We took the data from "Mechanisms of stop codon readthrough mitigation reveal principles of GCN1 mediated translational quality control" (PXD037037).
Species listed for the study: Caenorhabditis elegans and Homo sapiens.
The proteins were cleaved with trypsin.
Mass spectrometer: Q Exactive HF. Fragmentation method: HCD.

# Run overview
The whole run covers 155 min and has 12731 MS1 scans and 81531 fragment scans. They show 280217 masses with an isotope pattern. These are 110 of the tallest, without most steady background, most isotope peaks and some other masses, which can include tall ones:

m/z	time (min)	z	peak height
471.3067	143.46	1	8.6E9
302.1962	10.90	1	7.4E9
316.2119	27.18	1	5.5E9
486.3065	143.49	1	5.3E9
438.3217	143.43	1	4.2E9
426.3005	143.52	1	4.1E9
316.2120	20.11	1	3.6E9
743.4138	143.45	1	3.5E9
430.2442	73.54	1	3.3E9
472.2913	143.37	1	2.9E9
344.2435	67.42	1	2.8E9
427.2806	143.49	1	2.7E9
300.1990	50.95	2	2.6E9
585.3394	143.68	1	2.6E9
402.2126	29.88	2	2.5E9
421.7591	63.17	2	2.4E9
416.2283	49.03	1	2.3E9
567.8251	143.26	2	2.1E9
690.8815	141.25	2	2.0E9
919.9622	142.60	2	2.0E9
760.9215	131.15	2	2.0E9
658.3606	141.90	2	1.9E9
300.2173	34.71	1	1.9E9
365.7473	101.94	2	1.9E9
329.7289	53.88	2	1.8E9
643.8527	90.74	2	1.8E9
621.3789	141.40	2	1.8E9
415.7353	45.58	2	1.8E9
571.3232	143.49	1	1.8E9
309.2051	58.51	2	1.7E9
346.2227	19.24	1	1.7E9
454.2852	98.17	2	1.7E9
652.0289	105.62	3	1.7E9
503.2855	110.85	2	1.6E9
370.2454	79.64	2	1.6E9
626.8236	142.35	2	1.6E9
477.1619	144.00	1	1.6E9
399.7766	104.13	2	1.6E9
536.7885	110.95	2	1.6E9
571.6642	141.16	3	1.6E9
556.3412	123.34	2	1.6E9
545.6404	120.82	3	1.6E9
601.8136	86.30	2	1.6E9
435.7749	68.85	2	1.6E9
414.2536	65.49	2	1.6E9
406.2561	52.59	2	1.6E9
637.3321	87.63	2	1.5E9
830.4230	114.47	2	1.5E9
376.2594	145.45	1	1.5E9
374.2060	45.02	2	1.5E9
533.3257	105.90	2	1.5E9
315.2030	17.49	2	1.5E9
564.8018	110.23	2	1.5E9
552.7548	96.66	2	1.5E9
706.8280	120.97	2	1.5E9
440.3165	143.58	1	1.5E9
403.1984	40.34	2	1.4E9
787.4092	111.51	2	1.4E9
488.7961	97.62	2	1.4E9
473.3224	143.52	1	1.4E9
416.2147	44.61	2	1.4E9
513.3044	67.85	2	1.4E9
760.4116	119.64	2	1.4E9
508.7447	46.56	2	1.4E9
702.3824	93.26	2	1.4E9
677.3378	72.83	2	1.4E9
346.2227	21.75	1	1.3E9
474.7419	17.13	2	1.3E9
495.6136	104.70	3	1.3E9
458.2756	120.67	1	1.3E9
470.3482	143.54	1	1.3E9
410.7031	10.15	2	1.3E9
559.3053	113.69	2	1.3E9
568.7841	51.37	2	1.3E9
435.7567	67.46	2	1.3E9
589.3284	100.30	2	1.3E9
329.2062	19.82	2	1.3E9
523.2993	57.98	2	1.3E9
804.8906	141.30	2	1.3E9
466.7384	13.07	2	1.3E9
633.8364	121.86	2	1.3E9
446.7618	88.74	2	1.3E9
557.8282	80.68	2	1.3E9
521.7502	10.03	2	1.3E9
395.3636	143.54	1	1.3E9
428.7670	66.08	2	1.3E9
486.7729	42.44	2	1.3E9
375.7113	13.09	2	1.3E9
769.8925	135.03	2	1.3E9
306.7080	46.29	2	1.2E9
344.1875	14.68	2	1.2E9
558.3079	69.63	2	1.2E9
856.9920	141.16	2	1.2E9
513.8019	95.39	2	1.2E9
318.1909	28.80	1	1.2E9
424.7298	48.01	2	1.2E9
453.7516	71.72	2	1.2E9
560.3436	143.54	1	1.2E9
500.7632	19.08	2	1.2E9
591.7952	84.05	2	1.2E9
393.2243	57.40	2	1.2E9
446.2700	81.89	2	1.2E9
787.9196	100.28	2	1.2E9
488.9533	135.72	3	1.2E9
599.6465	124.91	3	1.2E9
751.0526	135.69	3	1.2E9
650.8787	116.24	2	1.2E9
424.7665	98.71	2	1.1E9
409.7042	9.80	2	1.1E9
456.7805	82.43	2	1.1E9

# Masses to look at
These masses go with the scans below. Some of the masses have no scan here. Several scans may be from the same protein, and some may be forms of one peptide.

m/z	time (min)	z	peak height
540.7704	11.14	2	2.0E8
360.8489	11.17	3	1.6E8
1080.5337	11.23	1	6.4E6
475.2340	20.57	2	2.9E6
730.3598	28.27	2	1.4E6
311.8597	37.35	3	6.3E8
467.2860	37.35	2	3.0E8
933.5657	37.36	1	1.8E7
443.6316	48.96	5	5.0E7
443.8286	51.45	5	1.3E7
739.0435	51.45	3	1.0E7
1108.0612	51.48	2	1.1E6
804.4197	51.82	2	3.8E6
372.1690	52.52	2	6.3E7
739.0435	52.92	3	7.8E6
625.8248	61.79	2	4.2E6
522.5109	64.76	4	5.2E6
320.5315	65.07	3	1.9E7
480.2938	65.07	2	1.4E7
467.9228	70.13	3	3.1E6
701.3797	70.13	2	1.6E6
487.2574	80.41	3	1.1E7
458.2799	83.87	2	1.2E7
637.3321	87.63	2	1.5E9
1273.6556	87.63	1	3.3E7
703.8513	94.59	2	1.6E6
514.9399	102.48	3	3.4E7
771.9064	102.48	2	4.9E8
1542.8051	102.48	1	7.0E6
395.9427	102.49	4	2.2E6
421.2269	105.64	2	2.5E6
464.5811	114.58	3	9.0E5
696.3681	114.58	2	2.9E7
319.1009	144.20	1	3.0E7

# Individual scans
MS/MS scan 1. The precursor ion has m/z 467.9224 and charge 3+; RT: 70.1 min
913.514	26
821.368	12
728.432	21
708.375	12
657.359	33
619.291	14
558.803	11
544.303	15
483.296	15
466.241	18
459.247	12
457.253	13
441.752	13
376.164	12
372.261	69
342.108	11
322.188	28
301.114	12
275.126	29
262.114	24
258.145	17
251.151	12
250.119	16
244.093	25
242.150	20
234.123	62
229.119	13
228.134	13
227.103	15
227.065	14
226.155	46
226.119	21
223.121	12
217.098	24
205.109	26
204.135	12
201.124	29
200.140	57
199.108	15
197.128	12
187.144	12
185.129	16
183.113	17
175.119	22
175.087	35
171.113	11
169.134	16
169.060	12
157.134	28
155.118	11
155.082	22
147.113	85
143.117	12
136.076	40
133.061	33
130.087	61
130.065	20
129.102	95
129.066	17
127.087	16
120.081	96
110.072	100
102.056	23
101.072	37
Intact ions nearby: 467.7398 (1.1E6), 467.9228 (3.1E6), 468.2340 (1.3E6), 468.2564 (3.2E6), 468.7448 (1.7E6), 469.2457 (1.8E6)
Ions assigned: y1 at 147.11; y3 at 372.26; y6 at 728.43; y8 at 913.51; y8²⁺ at 457.25; b2 at 262.11; b3 at 376.16; y1-H2O at 129.10; y1-NH3 at 130.09; y4-NH3 at 483.30; y4-NH3²⁺ at 242.15; a2 at 234.12; GQD internal at 301.11; Imm-Q at 101.07; Imm-F at 120.08
Shortlist: {"NFNIGQDIQPKK": "near certain"}
From: Large ribosomal subunit protein eL8 (rpl-7A, Q966C6)

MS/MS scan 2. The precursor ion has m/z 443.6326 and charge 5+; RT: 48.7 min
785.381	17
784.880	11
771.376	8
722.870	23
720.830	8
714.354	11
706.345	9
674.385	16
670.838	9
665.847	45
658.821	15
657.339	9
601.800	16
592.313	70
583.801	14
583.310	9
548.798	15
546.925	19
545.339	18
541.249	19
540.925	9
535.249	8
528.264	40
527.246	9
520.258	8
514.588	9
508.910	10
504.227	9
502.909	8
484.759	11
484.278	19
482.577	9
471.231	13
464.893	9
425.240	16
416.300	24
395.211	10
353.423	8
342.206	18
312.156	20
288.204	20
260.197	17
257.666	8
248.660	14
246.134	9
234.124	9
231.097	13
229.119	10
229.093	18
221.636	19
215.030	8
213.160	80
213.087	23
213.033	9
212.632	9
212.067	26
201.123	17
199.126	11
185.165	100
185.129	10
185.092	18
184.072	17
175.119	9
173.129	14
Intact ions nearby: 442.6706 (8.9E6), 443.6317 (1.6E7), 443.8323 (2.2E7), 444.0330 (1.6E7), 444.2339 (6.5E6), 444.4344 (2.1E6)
Ions assigned: y3 at 416.30; y4 at 545.34; y5 at 674.39; y7²⁺ at 484.28; y8²⁺ at 548.80; y9²⁺ at 592.31; y9³⁺ at 395.21; y10²⁺ at 665.85; y11²⁺ at 722.87; y12³⁺ at 520.26; b2 at 213.16; b3 at 342.21; y9-H2O²⁺ at 583.31; y9-NH3²⁺ at 583.80; y10-NH3²⁺ at 657.34; y11-NH3²⁺ at 714.35; y12-NH3²⁺ at 771.38; b4-H2O at 425.24; a2 at 185.17; TV-CO internal at 173.13; TV internal at 201.12; ET-H2O internal at 213.09; NN internal at 229.09; VE internal at 229.12; ET internal at 231.10
Shortlist: {"LVETVNNNFSERHEEIRK": "near certain"}
From: Large ribosomal subunit protein eL8 (rpl-7A, Q966C6)

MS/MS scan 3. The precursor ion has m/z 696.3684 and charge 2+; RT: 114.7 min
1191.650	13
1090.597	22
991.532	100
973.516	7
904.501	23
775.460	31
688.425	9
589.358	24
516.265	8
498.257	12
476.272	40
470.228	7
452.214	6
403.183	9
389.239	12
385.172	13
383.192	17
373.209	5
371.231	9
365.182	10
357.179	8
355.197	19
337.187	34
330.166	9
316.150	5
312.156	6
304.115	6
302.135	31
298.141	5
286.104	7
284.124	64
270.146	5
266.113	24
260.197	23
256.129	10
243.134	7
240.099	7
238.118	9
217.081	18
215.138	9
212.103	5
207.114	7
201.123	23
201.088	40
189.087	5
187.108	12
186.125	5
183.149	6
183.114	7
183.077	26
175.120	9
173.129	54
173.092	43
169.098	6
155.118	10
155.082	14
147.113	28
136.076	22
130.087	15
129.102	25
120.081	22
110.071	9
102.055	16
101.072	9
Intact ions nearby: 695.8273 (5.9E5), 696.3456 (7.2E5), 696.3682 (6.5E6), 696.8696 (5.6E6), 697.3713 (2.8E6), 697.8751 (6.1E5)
Ions assigned: y1 at 147.11; y2 at 260.20; y3 at 389.24; y4 at 476.27; y5 at 589.36; y6 at 688.43; y7 at 775.46; y8 at 904.50; y9 at 991.53; y10 at 1090.60; y11 at 1191.65; b2 at 201.09; b3 at 302.14; y1-H2O at 129.10; y1-NH3 at 130.09; y3-H2O at 371.23; y9-H2O at 973.52; b2-H2O at 183.08; b3-H2O at 284.12; b4-H2O at 383.19; b5-H2O at 470.23; a1 at 102.06; a2 at 173.09; VS-H2O internal at 169.10; TV-CO internal at 173.13; TV-H2O internal at 183.11; VS internal at 187.11; SE-CO internal at 189.09; TV internal at 201.12; EL-CO internal at 215.14; SE internal at 217.08; EL internal at 243.13; SES-H2O internal at 286.10; VSE-H2O internal at 298.14; SES internal at 304.12; LSE-H2O internal at 312.16; VSE internal at 316.15; LSE internal at 330.17; VSES internal at 403.18
Shortlist: {"EATVSESVLSELK": "near certain"}
From: Protein mago nashi homolog (mag-1, P49029)

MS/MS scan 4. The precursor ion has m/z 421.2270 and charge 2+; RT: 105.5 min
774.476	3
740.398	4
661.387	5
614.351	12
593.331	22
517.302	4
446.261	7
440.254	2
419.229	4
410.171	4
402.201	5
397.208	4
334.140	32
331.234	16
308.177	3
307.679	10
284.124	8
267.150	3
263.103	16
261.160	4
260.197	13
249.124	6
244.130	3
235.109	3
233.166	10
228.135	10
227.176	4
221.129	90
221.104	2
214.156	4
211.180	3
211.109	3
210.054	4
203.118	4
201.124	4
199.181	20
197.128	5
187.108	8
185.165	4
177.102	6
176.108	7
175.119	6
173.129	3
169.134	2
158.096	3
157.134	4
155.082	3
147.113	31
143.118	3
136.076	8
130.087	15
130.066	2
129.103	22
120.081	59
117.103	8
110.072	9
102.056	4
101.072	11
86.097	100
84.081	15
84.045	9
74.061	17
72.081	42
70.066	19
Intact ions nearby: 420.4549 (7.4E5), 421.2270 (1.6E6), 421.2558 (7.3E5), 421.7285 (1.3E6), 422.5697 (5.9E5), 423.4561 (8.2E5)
Ions assigned: y1 at 147.11; y2 at 260.20; y3 at 331.23; y4 at 446.26; y5 at 593.33; y6 at 740.40; b2 at 249.12; y1-H2O at 129.10; y1-NH3 at 130.09; a1 at 74.06; a2 at 221.13; FD-CO internal at 235.11; FD internal at 263.10; FDA internal at 334.14; FFD internal at 410.17; Imm-K-NH3 at 84.08; Imm-L/I at 86.10; Imm-F at 120.08
Shortlist: {"TFFDALK": "near certain"}
From: UBR-type domain-containing protein (CELE_T22C1.1, Q22662)

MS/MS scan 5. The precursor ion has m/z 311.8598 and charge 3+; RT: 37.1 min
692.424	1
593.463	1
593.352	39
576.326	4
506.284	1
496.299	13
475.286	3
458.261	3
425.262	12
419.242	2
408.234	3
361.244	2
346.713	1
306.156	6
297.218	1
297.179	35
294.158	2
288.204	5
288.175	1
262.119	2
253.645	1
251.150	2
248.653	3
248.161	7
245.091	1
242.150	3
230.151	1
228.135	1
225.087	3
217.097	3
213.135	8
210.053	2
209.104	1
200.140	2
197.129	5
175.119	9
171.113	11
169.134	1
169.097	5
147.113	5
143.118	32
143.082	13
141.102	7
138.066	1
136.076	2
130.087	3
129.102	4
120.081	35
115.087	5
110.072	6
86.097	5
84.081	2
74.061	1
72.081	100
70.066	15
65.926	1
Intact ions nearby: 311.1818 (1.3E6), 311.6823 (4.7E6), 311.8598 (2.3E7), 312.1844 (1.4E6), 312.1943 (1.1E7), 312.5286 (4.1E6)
Ions assigned: y1 at 175.12; y2 at 288.20; y3 at 425.26; y3²⁺ at 213.14; y4 at 496.30; y4²⁺ at 248.65; y5 at 593.35; y5²⁺ at 297.18; y6 at 692.42; y6²⁺ at 346.71; b2 at 171.11; b3 at 242.15; y3-NH3 at 408.23; y5-NH3 at 576.33; a2 at 143.12; AA-CO internal at 115.09; PA-CO internal at 141.10; AA internal at 143.08; PA internal at 169.10; VP-CO internal at 169.13; VP internal at 197.13; AH internal at 209.10; HI internal at 251.15; PAH internal at 306.16; PAHI internal at 419.24; Imm-P at 70.07; Imm-V at 72.08; Imm-L/I at 86.10; Imm-H at 110.07
Shortlist: {"VAAVPAHIR": "near certain"}
From: Large ribosomal subunit protein eL8 (rpl-7A, Q966C6)

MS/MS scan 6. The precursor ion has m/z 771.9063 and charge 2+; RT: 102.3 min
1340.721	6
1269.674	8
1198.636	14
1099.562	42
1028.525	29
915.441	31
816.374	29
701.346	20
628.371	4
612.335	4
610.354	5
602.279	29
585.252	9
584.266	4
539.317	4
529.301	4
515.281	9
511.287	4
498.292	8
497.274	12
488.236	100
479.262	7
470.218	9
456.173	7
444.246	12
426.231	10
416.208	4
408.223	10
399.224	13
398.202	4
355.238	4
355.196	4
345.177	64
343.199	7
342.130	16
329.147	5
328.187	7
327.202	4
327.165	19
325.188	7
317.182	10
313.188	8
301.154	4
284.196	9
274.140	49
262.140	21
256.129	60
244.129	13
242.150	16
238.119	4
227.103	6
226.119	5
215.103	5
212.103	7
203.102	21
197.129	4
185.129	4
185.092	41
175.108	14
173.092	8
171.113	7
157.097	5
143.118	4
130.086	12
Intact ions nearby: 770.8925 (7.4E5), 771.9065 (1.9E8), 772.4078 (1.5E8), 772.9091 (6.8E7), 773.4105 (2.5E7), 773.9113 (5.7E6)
Ions assigned: y2 at 262.14; y4 at 488.24; y5 at 602.28; y6 at 701.35; y7 at 816.37; y8 at 915.44; y9 at 1028.53; y10 at 1099.56; y11 at 1198.64; y12 at 1269.67; b2 at 203.10; b3 at 274.14; b4 at 345.18; b5 at 444.25; b6 at 515.28; b7 at 628.37; y1-NH3 at 130.09; y2-H2O at 244.13; y5-H2O at 584.27; y5-NH3 at 585.25; b2-H2O at 185.09; b3-H2O at 256.13; b4-H2O at 327.17; b5-H2O at 426.23; b6-H2O at 497.27; b7-H2O at 610.35; a2 at 175.11; a4 at 317.18; AV-CO internal at 143.12; AV internal at 171.11; TA internal at 173.09; AL internal at 185.13; NP internal at 212.10; VD internal at 215.10; PE internal at 227.10; AAV internal at 242.15; VAL internal at 284.20; AAVA internal at 313.19; LVD internal at 328.19; DVN internal at 329.15; PED internal at 342.13; TAAV internal at 343.20; ALVD internal at 399.22; NPED internal at 456.17
Shortlist: {"TTAAVALVDVNPEDK": "near certain"}
From: Large ribosomal subunit protein eL8 (rpl-7A, Q966C6)

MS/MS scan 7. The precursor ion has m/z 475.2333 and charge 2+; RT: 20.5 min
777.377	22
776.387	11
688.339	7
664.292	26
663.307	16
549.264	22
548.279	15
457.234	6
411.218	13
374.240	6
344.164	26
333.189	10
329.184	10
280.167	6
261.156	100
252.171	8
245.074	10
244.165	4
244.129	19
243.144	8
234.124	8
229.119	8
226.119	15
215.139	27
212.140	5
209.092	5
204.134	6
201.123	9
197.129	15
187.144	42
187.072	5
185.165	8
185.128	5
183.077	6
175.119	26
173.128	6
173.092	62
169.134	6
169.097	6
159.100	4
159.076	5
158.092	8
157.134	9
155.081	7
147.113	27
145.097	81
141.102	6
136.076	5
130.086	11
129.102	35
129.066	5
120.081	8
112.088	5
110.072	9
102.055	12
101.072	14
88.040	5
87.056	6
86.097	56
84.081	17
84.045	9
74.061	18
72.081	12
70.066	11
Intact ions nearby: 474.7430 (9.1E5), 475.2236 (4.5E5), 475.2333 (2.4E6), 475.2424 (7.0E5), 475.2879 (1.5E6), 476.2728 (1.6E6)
Ions assigned: y1 at 175.12; y3 at 333.19; y5 at 549.26; y6 at 664.29; y7 at 777.38; b2 at 173.09; y1-NH3 at 158.09; b2-H2O at 155.08; a1 at 74.06; a2 at 145.10; Imm-L/I at 86.10; Imm-D at 88.04; Imm-R-NH3 at 112.09
Shortlist: {"TALDSQ(deam)SAR": "very likely"}
From: Large ribosomal subunit protein eL8 (rpl-7A, Q966C6)

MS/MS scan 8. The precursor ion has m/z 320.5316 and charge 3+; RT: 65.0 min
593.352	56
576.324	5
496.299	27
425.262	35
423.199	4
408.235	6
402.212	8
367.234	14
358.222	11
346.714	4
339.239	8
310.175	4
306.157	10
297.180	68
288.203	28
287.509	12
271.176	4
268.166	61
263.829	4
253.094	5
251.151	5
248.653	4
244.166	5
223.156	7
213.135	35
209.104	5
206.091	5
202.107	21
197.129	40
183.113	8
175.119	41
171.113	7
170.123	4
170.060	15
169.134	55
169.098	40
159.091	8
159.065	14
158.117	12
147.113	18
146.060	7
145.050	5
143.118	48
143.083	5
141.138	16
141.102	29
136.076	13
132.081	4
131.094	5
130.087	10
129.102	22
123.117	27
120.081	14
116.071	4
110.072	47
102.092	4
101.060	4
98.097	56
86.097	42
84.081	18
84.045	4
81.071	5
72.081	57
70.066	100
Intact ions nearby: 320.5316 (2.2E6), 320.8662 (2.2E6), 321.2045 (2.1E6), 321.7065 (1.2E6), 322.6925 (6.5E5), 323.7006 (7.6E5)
Against scan 5, this peptide measures about 26.02 Da heavier. The peaks in common include that scan's y2, y3, y3²⁺, y4, y4²⁺, y5, y5²⁺ and y6²⁺. Moved by the same mass: that scan's b2 to 197.13, b3 to 268.17.
Ions assigned: y1 at 175.12; y2 at 288.20; y3 at 425.26; y3²⁺ at 213.14; y4 at 496.30; y4²⁺ at 248.65; y5 at 593.35; y5²⁺ at 297.18; y6²⁺ at 346.71; b2 at 197.13; b3 at 268.17; b4 at 367.23; y2-NH3 at 271.18; y3-NH3 at 408.24; y5-NH3 at 576.32; a1 at 98.10; a2 at 169.13; a4 at 339.24; PA-CO internal at 141.10; AA internal at 143.08; AV-CO internal at 143.12; PA internal at 169.10; AV internal at 171.11; AH internal at 209.10; HI-CO internal at 223.16; HI internal at 251.15; PAH internal at 306.16; Imm-P at 70.07; Imm-V at 72.08; Imm-L/I at 86.10; Imm-H at 110.07
Shortlist: {"(+26)-VAAVPAHIR": "very likely"}
From: Large ribosomal subunit protein eL8 (rpl-7A, Q966C6)

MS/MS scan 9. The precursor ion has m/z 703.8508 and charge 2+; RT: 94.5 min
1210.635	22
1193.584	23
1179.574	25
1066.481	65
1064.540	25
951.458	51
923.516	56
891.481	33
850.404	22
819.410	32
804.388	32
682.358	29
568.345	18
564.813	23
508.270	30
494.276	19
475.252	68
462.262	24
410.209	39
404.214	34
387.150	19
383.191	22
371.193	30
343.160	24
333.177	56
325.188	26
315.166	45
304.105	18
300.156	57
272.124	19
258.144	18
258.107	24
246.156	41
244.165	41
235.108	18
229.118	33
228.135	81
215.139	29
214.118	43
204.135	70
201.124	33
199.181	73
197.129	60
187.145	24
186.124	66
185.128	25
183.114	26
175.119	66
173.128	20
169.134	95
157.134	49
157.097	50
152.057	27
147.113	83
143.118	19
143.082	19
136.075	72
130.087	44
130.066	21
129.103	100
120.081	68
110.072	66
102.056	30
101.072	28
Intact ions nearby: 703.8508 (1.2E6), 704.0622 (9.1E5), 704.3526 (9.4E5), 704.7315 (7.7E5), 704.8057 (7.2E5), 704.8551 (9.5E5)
Ions assigned: y1 at 175.12; y8 at 850.40; y9 at 951.46; y10 at 1064.54; y11 at 1193.58; b2 at 214.12; b3 at 343.16; a2 at 186.12; a3 at 315.17; Imm-E at 102.06; Imm-F at 120.08
Shortlist: {"NVEITGFEGEGVR": "very likely"}
From: 5-cytosine rRNA methyltransferase nsun-4 (nsun-4, Q95XR2)

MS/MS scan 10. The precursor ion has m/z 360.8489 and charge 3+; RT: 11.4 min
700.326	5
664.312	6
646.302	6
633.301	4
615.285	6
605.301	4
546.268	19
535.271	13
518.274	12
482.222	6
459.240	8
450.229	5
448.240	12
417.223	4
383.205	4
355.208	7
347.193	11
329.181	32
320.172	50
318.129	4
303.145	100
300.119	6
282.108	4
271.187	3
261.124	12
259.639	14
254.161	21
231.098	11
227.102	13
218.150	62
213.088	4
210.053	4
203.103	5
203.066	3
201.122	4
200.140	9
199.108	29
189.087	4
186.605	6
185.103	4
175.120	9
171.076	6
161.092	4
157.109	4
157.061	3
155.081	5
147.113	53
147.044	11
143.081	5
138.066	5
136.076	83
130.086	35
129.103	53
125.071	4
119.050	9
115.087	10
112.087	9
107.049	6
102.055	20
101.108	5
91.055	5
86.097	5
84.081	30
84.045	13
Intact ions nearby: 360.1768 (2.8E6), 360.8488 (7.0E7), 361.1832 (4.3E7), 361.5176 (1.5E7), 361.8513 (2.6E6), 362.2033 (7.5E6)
Ions assigned: y1 at 147.11; y2 at 218.15; y3 at 347.19; y4 at 448.24; y5 at 535.27; y6 at 664.31; y8²⁺ at 459.24; b2 at 320.17; b3 at 417.22; b4 at 546.27; b5 at 633.30; y1-H2O at 129.10; y1-NH3 at 130.09; y2-H2O at 200.14; y2-NH3 at 201.12; y3-H2O at 329.18; y6-H2O at 646.30; y8-H2O²⁺ at 450.23; b2-NH3 at 303.15; b5-H2O at 615.29; a4 at 518.27; a5 at 605.30; ST-CO internal at 161.09; ST-H2O internal at 171.08; ST internal at 189.09; PE-CO internal at 199.11; TE-CO internal at 203.10; TE-H2O internal at 213.09; PE internal at 227.10; TE internal at 231.10; RP internal at 254.16; EST-H2O internal at 300.12; EST internal at 318.13; RPE internal at 383.21; Imm-E-H2O at 84.05; Imm-K-NH3 at 84.08; Imm-K at 101.11; Imm-E at 102.06; Imm-R-NH3 at 112.09; Imm-Y at 136.08
Shortlist: {"YRPESTEAK": "near certain"}
From: Large ribosomal subunit protein eL8 (rpl-7A, Q966C6)

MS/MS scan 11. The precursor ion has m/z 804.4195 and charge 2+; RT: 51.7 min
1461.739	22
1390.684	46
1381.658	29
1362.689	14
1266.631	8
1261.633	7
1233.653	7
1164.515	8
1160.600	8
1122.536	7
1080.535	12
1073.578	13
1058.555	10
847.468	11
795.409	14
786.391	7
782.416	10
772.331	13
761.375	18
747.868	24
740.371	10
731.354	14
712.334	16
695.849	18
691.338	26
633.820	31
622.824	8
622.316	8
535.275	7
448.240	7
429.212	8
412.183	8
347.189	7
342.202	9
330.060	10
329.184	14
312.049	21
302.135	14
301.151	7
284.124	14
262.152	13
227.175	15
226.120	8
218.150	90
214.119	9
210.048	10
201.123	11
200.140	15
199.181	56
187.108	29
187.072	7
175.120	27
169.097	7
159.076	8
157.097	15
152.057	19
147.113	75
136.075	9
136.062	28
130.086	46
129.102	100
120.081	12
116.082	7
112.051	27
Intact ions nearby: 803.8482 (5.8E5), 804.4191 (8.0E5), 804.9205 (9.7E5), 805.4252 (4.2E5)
Against scan 10, this peptide measures about 527.30 Da heavier. Shared peaks include that scan's y1, y2, y3, y4 and y5. Shifted by that mass: scan 10's b2 to 847.47 (b6 here), b4 to 1073.58 (b8 here), b5 to 1160.60 (b9 here).
Ions assigned: y1 at 147.11; y2 at 218.15; y3 at 347.19; y4 at 448.24; y5 at 535.28; y7 at 761.38; y9 at 1080.54; y10 at 1266.63; y10²⁺ at 633.82; y11 at 1381.66; y11²⁺ at 691.34; y12²⁺ at 747.87; b2 at 227.18; b3 at 342.20; b6 at 847.47; b8 at 1073.58; b9 at 1160.60; b10 at 1261.63; b11 at 1390.68; b11²⁺ at 695.85; b12 at 1461.74; b12²⁺ at 731.35; y1-H2O at 129.10; y1-NH3 at 130.09; y2-H2O at 200.14; y2-NH3 at 201.12; y3-H2O at 329.18; b10-H2O²⁺ at 622.32; b10-NH3²⁺ at 622.82; a2 at 199.18; a10 at 1233.65; a11 at 1362.69; precursor-H2O²⁺ at 795.41; DK(cm) internal at 302.14; Imm-Y at 136.08
Shortlist: {"LLDK(cm)YRPESTEAK": "likely"}
From: Large ribosomal subunit protein eL8 (rpl-7A, Q966C6), if the peptide is right

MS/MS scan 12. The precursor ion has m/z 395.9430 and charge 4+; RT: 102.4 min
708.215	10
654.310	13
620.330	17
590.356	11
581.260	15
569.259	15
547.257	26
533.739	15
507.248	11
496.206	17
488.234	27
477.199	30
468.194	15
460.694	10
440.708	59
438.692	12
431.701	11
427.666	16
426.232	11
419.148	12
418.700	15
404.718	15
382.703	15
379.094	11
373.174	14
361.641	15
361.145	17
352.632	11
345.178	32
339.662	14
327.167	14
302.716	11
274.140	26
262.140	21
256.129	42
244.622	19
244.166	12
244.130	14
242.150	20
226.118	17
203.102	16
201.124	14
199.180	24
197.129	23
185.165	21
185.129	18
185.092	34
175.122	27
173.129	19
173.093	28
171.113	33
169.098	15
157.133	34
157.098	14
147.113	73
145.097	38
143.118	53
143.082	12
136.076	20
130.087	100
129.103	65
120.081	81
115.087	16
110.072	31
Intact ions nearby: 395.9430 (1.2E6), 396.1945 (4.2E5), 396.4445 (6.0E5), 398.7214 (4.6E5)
Compared with scan 6, the neutral mass is about 37.94 Da heavier. Recurring here: that scan's b2, b3, b4, y2 and y4.
Ions assigned: y1 at 147.11; y2 at 262.14; y4 at 488.23; y4²⁺ at 244.62; y7²⁺ at 427.67; y8²⁺ at 477.20; y9²⁺ at 533.74; y10²⁺ at 569.26; y12²⁺ at 654.31; b2 at 203.10; b3 at 274.14; b4 at 345.18; y1-H2O at 129.10; y1-NH3 at 130.09; y2-H2O at 244.13; y3-H2O at 373.17; y7-NH3²⁺ at 419.15; y8-H2O²⁺ at 468.19; b2-H2O at 185.09; b3-H2O at 256.13; b4-H2O at 327.17; b5-H2O at 426.23; AAV internal at 242.15
Shortlist: {"TTAAVALVDVNPEDK with a calcium ion in place of two protons (+37.947 Da); the site is not settled": "very likely"}
From: Large ribosomal subunit protein eL8 (rpl-7A, Q966C6)

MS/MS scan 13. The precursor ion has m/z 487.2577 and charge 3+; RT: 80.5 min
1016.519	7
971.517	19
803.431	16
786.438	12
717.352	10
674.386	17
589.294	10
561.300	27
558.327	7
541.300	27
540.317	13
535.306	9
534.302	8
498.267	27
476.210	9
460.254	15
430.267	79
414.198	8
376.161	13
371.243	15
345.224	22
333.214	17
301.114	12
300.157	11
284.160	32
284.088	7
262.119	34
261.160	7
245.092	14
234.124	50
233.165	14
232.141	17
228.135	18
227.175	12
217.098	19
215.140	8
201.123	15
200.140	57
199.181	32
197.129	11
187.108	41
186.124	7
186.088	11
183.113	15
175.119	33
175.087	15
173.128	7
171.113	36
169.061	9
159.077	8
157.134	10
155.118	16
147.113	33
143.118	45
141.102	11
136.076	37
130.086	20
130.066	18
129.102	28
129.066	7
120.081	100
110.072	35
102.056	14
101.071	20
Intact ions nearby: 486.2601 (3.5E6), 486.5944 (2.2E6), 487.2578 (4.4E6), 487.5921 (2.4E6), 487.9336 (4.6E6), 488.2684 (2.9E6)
Compared with scan 1, this peptide measures about 58.01 Da heavier. Shared peaks include scan 1's b2, b3 and y1. Moved by the same mass: that scan's y3 to 430.27, y6 to 786.44, y8 to 971.52.
Ions assigned: y1 at 147.11; y2 at 333.21; y3 at 430.27; y4 at 558.33; y6 at 786.44; y8 at 971.52; b2 at 262.12; b3 at 376.16; y1-H2O at 129.10; y1-NH3 at 130.09; y4-H2O at 540.32; y4-NH3 at 541.30; b2-NH3 at 245.09; a2 at 234.12; GQD internal at 301.11; IGQD internal at 414.20; Imm-Q at 101.07; Imm-F at 120.08
Shortlist: {"NFNIGQDIQPK(cm)K": "likely"}
From: Large ribosomal subunit protein eL8 (rpl-7A, Q966C6), if the peptide is right

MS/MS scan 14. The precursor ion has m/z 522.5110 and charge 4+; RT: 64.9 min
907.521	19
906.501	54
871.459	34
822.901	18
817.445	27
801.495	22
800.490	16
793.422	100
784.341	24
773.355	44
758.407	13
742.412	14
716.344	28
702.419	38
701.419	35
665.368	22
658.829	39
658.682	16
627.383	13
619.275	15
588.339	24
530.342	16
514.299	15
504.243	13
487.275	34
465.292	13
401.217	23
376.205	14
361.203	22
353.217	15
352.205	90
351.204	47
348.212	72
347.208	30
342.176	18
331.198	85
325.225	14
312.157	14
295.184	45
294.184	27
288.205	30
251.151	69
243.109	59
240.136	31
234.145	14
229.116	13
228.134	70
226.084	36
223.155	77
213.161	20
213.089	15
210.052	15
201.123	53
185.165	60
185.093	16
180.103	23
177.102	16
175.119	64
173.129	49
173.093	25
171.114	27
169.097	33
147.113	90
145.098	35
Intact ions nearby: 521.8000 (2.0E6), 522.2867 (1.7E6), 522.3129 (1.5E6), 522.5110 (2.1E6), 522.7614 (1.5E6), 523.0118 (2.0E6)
Ions assigned: y1 at 175.12; y2 at 288.21; y5²⁺ at 342.18; y10²⁺ at 658.83; y11²⁺ at 716.34; y12²⁺ at 773.36; y13²⁺ at 822.90; b2 at 213.16; a2 at 185.17
Shortlist: {"LVETVNN(deam)NFSERHEEIR": "likely", "LVETVN(deam)NNFSERHEEIR": "long shot"}
These differ only in where the modification sits.
From: Large ribosomal subunit protein eL8 (rpl-7A, Q966C6)

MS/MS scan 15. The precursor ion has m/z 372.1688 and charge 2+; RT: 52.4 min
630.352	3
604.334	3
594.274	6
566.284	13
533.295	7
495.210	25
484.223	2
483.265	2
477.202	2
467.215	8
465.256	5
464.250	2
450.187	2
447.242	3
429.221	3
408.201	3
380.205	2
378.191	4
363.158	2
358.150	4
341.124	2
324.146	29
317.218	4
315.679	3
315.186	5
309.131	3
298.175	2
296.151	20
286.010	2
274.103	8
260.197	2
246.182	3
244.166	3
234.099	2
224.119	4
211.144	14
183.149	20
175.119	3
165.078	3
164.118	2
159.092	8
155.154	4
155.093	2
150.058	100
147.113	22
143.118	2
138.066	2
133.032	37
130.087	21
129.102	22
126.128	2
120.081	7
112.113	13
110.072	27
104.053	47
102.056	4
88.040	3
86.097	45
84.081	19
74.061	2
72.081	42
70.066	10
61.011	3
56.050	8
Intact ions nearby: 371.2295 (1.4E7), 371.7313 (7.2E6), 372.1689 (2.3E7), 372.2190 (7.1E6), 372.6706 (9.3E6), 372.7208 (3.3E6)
Ions assigned: y1 at 150.06; b2 at 324.15; b5 at 495.21; b6 at 594.27; b5-H2O at 477.20; a2 at 296.15; a5 at 467.22; a6 at 566.28; precursor-H2O²⁺ at 363.16; WGGG internal at 358.15; Imm-V at 72.08; Imm-M at 104.05; Imm-H at 110.07; Imm-W at 159.09
Shortlist: {"HWGGGVM": "likely"}
From: Large ribosomal subunit protein eL8 (rpl-7A, Q966C6), if the peptide is right

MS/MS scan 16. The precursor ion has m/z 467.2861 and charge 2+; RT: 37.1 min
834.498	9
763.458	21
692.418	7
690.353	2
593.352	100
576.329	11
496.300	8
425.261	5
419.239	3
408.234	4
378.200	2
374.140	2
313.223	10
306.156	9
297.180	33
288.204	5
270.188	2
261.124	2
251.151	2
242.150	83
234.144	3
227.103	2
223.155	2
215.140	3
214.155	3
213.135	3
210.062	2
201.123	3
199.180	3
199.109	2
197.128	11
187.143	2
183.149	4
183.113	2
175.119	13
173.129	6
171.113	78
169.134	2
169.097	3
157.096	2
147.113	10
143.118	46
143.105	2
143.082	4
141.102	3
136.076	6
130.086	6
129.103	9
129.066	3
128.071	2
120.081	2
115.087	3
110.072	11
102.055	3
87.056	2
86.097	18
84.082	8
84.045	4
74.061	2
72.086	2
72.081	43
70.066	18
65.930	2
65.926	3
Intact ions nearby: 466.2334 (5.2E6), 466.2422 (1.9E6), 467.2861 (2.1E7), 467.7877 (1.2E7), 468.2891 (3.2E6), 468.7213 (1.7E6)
The same neutral mass as scan 5, in a different charge state and at about the same time. Recurring here: that scan's b3, y1, y2, y3, y4, y5, y5²⁺ and y6.
Ions assigned: y1 at 175.12; y2 at 288.20; y3 at 425.26; y4 at 496.30; y5 at 593.35; y5²⁺ at 297.18; y6 at 692.42; y7 at 763.46; y8 at 834.50; b2 at 171.11; b3 at 242.15; y3-NH3 at 408.23; y5-NH3 at 576.33; a2 at 143.12; a3 at 214.16; AA-CO internal at 115.09; PA-CO internal at 141.10; AA internal at 143.08; PA internal at 169.10; VP-CO internal at 169.13; VP internal at 197.13; HI-CO internal at 223.16; HI internal at 251.15; PAH internal at 306.16; PAHI internal at 419.24; Imm-P at 70.07; Imm-V at 72.08; Imm-L/I at 86.10; Imm-H at 110.07
Shortlist: {"VAAVPAHIR": "near certain"}
From: Large ribosomal subunit protein eL8 (rpl-7A, Q966C6)

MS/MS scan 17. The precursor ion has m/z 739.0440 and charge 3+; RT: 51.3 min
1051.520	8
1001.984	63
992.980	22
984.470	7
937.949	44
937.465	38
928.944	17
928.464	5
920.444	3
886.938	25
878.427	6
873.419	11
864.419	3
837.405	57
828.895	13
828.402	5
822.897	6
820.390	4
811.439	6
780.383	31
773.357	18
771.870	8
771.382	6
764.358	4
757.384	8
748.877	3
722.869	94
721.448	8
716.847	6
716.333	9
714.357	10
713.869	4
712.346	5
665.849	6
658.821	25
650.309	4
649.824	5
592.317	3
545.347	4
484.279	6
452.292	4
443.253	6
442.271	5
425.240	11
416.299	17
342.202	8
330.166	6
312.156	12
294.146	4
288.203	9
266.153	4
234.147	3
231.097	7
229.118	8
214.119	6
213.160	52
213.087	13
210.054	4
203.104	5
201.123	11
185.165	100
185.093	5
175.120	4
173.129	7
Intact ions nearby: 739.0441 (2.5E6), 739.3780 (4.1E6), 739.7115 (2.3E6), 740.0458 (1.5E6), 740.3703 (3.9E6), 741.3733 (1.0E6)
Against scan 2, this peptide measures about 0.98 Da heavier. Shared peaks include that scan's b2, b3, y3, y4, y7²⁺, y9²⁺, y10²⁺ and y11²⁺.
Ions assigned: y3 at 416.30; y4 at 545.35; y6 at 811.44; y7²⁺ at 484.28; y9²⁺ at 592.32; y10²⁺ at 665.85; y11²⁺ at 722.87; y12²⁺ at 780.38; y13²⁺ at 837.41; y14²⁺ at 886.94; y15²⁺ at 937.47; y16²⁺ at 1001.98; y17²⁺ at 1051.52; b2 at 213.16; b3 at 342.20; b4 at 443.25; y11-H2O²⁺ at 713.87; y11-NH3²⁺ at 714.36; y12-NH3²⁺ at 771.87; y13-H2O²⁺ at 828.40; y13-NH3²⁺ at 828.90; y14-NH3²⁺ at 878.43; y15-H2O²⁺ at 928.46; y15-NH3²⁺ at 928.94; y16-H2O²⁺ at 992.98; b4-H2O at 425.24; a2 at 185.17; TV-CO internal at 173.13; TV internal at 201.12; ET-CO internal at 203.10; ET-H2O internal at 213.09; VN internal at 214.12; VE internal at 229.12; ET internal at 231.10; VET-H2O internal at 312.16; VET internal at 330.17
Shortlist: {"LVETVNN(deam)NFSERHEEIRK": "near certain"}
From: Large ribosomal subunit protein eL8 (rpl-7A, Q966C6)

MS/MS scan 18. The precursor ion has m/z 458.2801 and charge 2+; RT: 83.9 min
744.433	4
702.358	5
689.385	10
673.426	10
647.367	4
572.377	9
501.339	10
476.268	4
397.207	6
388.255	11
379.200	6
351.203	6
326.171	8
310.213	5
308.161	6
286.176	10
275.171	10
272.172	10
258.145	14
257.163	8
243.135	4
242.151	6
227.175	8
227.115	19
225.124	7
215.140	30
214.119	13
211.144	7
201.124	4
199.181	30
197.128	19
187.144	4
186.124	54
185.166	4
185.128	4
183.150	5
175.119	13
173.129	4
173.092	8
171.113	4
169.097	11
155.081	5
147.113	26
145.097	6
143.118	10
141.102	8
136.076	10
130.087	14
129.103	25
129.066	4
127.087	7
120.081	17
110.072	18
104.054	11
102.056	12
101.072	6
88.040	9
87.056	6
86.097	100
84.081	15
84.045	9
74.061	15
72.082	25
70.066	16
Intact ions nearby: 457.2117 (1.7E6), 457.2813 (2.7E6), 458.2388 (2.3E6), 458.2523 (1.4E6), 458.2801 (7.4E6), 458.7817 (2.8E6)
Ions assigned: y1 at 147.11; y2 at 275.17; y3 at 388.26; y4 at 501.34; y5 at 572.38; y6 at 673.43; b2 at 243.14; y1-H2O at 129.10; y1-NH3 at 130.09; y2-H2O at 257.16; y2-NH3 at 258.15; b2-H2O at 225.12; b3-H2O at 326.17; b4-H2O at 397.21; a1 at 102.06; a2 at 215.14; LTA internal at 286.18; Imm-T at 74.06; Imm-E-H2O at 84.05; Imm-K-NH3 at 84.08; Imm-L/I at 86.10; Imm-Q at 101.07
Shortlist: {"ELTALLQK": "very likely"}

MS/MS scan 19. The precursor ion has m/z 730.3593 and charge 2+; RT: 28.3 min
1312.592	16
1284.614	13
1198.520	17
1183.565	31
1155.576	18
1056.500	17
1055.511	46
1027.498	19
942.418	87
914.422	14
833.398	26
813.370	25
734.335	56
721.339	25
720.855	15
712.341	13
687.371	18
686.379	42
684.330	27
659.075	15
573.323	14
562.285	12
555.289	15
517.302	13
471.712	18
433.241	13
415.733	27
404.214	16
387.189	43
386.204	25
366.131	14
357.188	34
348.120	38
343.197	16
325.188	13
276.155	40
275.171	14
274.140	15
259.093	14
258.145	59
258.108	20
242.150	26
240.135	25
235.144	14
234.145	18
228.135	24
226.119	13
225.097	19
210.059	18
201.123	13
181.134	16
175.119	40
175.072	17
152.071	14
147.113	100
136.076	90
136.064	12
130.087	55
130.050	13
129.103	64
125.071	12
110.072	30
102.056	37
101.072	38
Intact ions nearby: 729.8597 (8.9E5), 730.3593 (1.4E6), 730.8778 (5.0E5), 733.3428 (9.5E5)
Ions assigned: y1 at 147.11; y2 at 276.16; y3 at 404.21; y4 at 517.30; b3 at 357.19; b5 at 555.29; b6 at 684.33; b7 at 813.37; b8 at 942.42; b8²⁺ at 471.71; b9 at 1055.51; b10 at 1183.57; b11 at 1312.59; y1-H2O at 129.10; y1-NH3 at 130.09; y2-H2O at 258.15; y3-H2O at 386.20; y3-NH3 at 387.19; a8 at 914.42; a11 at 1284.61; precursor-H2O²⁺ at 720.86; precursor-NH3²⁺ at 721.34; IQ internal at 242.15; QE internal at 258.11; EE internal at 259.09; Imm-Q at 101.07; Imm-E at 102.06
Shortlist: {"RAEPTEEEIQEK selected as M+1": "near certain"}
From: Serine/threonine-protein kinase RIO1 (riok-1, O44959)

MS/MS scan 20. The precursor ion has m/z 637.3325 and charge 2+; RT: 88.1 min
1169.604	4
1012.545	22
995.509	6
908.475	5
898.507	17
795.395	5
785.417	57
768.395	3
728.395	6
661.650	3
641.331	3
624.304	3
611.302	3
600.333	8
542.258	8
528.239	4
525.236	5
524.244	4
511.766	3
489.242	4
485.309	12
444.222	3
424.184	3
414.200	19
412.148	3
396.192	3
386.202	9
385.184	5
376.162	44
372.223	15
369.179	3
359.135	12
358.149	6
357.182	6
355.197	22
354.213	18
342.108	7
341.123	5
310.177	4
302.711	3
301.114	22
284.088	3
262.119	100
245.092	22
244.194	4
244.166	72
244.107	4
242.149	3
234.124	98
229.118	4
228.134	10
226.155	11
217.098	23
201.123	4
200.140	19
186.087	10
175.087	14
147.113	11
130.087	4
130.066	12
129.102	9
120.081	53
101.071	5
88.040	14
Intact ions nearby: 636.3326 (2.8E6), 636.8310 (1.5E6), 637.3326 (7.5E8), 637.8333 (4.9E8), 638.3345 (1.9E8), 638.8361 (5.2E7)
Relative to scan 1, this peptide measures about 128.09 Da lighter. Recurring here: scan 1's b2, b3 and y1. Moved by the same mass: scan 1's y3 to 244.17 (y2 here), y6 to 600.33 (y5 here), y8 to 785.42 (y7 here).
Ions assigned: y1 at 147.11; y2 at 244.17; y3 at 372.22; y4 at 485.31; y5 at 600.33; y6 at 728.40; y7 at 785.42; y8 at 898.51; y9 at 1012.55; b2 at 262.12; b3 at 376.16; b4 at 489.24; y1-H2O at 129.10; y1-NH3 at 130.09; y2-H2O at 226.16; y3-H2O at 354.21; y3-NH3 at 355.20; y7-NH3 at 768.40; y9-NH3 at 995.51; b2-H2O at 244.11; b2-NH3 at 245.09; b3-H2O at 358.15; b3-NH3 at 359.14; a2 at 234.12; GQ internal at 186.09; NI-CO internal at 200.14; DI-CO internal at 201.12; NI internal at 228.13; DI internal at 229.12; IQ internal at 242.15; GQD internal at 301.11; IGQD internal at 414.20; Imm-D at 88.04; Imm-Q at 101.07; Imm-F at 120.08
Shortlist: {"NFNIGQDIQPK": "near certain"}
From: Large ribosomal subunit protein eL8 (rpl-7A, Q966C6)

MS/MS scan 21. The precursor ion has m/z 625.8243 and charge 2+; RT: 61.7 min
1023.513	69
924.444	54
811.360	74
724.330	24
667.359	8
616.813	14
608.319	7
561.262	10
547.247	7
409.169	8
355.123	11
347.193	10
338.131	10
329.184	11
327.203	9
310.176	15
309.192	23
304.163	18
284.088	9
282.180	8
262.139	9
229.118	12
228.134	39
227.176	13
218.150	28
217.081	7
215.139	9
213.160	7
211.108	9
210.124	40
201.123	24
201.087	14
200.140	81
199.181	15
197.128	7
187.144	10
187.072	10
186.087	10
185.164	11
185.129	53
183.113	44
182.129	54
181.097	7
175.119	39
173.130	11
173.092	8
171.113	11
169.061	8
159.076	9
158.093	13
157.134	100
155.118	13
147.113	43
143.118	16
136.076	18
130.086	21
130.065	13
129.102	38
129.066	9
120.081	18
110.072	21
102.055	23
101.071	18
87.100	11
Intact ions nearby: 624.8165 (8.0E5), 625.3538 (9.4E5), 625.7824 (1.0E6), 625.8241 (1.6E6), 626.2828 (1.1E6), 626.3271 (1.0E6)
Ions assigned: y1 at 175.12; y2 at 304.16; y4 at 561.26; y5 at 724.33; y6 at 811.36; y7 at 924.44; y8 at 1023.51; b2 at 228.13; b3 at 327.20; y1-NH3 at 158.09; b2-H2O at 210.12; b2-NH3 at 211.11; b3-H2O at 309.19; b3-NH3 at 310.18; a1 at 101.07; a2 at 200.14; precursor-H2O²⁺ at 616.81; LS-CO internal at 173.13; LS-H2O internal at 183.11; VL-CO internal at 185.16; LS internal at 201.12; VL internal at 213.16; Imm-E at 102.06; Imm-Y at 136.08
Shortlist: {"QVVLSYQEER": "near certain"}
From: Uncharacterized protein (CELE_F44G4.3, Q20413)

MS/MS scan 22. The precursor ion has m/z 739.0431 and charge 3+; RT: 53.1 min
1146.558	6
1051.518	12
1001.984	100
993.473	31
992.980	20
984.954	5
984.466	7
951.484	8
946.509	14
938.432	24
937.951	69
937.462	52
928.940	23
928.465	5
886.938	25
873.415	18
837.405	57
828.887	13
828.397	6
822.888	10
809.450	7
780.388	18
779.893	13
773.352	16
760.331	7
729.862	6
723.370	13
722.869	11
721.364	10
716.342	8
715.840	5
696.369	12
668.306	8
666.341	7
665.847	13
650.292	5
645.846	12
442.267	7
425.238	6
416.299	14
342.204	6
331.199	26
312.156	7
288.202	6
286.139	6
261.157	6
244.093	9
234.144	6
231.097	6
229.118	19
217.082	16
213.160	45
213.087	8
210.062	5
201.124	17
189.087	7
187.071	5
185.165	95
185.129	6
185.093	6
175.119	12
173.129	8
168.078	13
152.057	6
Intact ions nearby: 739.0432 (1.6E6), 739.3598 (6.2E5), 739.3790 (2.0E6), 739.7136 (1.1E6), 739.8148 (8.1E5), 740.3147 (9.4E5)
The same precursor as scan 17, but 2 min later. A modification may sit on another residue here, which would move the fragments between the two sites. The peaks in common include scan 17's y3, y10²⁺, y11²⁺, y13²⁺, y14²⁺, y15²⁺, y16²⁺ and y17²⁺.
Ions assigned: y3 at 416.30; y10²⁺ at 665.85; y11²⁺ at 722.87; y12²⁺ at 779.89; y13²⁺ at 837.41; y14²⁺ at 886.94; y15²⁺ at 937.46; y16²⁺ at 1001.98; y17²⁺ at 1051.52; b2 at 213.16; b3 at 342.20; y13-H2O²⁺ at 828.40; y13-NH3²⁺ at 828.89; y15-H2O²⁺ at 928.47; y16-H2O²⁺ at 992.98; y16-NH3²⁺ at 993.47; b4-H2O at 425.24; a2 at 185.17; TV-CO internal at 173.13; SE-CO internal at 189.09; TV internal at 201.12; ET-H2O internal at 213.09; SE internal at 217.08; VE internal at 229.12; ET internal at 231.10; y11²⁺ 13C at 723.37; y12²⁺ 13C at 780.39
Shortlist: {"LVETVN(deam)NNFSERHEEIRK": "toss-up", "LVETVNN(deam)NFSERHEEIRK": "long shot", "LVETVNNN(deam)FSERHEEIRK": "long shot"}
These differ only in where the modification sits.
From: Large ribosomal subunit protein eL8 (rpl-7A, Q966C6)

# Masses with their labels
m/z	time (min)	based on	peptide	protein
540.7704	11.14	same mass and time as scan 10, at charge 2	YRPESTEAK	rpl-7A
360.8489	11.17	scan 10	YRPESTEAK	rpl-7A
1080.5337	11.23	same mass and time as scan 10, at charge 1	YRPESTEAK	rpl-7A
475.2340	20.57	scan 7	TALDSQ(deam)SAR	rpl-7A
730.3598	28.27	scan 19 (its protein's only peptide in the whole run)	RAEPTEEEIQEK selected as M+1	riok-1 (rests on one peptide)
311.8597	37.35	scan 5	VAAVPAHIR	rpl-7A
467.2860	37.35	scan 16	VAAVPAHIR	rpl-7A
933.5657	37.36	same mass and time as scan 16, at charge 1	VAAVPAHIR	rpl-7A
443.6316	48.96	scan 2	LVETVNNNFSERHEEIRK	rpl-7A
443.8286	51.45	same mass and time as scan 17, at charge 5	LVETVNN(deam)NFSERHEEIRK	rpl-7A
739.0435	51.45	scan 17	LVETVNN(deam)NFSERHEEIRK	rpl-7A
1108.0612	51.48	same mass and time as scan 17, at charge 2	LVETVNN(deam)NFSERHEEIRK	rpl-7A
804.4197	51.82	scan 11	LLDK(cm)YRPESTEAK (uncertain)	rpl-7A, if the peptide is right
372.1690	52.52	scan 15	HWGGGVM (uncertain)	rpl-7A, if the peptide is right
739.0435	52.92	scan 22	LVETVN(deam)NNFSERHEEIRK (site uncertain)	rpl-7A
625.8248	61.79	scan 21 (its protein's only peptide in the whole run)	QVVLSYQEER	Uncharacterized protein (Q20413) (rests on one peptide)
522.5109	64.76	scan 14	LVETVNN(deam)NFSERHEEIR (site uncertain)	rpl-7A
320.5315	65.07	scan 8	(+26)-VAAVPAHIR	rpl-7A
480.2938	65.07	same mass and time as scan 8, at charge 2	(+26)-VAAVPAHIR	rpl-7A
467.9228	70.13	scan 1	NFNIGQDIQPKK	rpl-7A
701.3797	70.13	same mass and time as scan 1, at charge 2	NFNIGQDIQPKK	rpl-7A
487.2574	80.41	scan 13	NFNIGQDIQPK(cm)K (uncertain)	rpl-7A, if the peptide is right
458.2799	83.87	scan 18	ELTALLQK	-
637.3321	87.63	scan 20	NFNIGQDIQPK	rpl-7A
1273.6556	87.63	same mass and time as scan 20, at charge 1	NFNIGQDIQPK	rpl-7A
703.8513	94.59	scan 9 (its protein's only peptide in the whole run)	NVEITGFEGEGVR	nsun-4 (rests on one peptide)
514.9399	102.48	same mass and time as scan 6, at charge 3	TTAAVALVDVNPEDK	rpl-7A
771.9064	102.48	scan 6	TTAAVALVDVNPEDK	rpl-7A
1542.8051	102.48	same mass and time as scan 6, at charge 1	TTAAVALVDVNPEDK	rpl-7A
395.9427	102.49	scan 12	TTAAVALVDVNPEDK with a calcium ion in place of two protons (+37.947 Da); the site is not settled	rpl-7A
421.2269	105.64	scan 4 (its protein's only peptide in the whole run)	TFFDALK	UBR-type domain-containing protein (Q22662) (rests on one peptide)
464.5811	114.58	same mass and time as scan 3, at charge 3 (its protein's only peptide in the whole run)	EATVSESVLSELK	mag-1 (rests on one peptide)
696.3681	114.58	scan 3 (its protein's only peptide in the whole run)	EATVSESVLSELK	mag-1 (rests on one peptide)
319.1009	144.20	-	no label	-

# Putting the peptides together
- Scans 1, 2, 5, 6, 7, 8, 10, 12, 14, 16, 17, 20 and 22: 8 peptides of Large ribosomal subunit protein eL8 (rpl-7A, Q966C6). These scans cover residues 11-19, 39-50, 86-94, 103-111, 199-213 and 219-236 of its 265 residues. Scans 11, 13 and 15 may belong here too.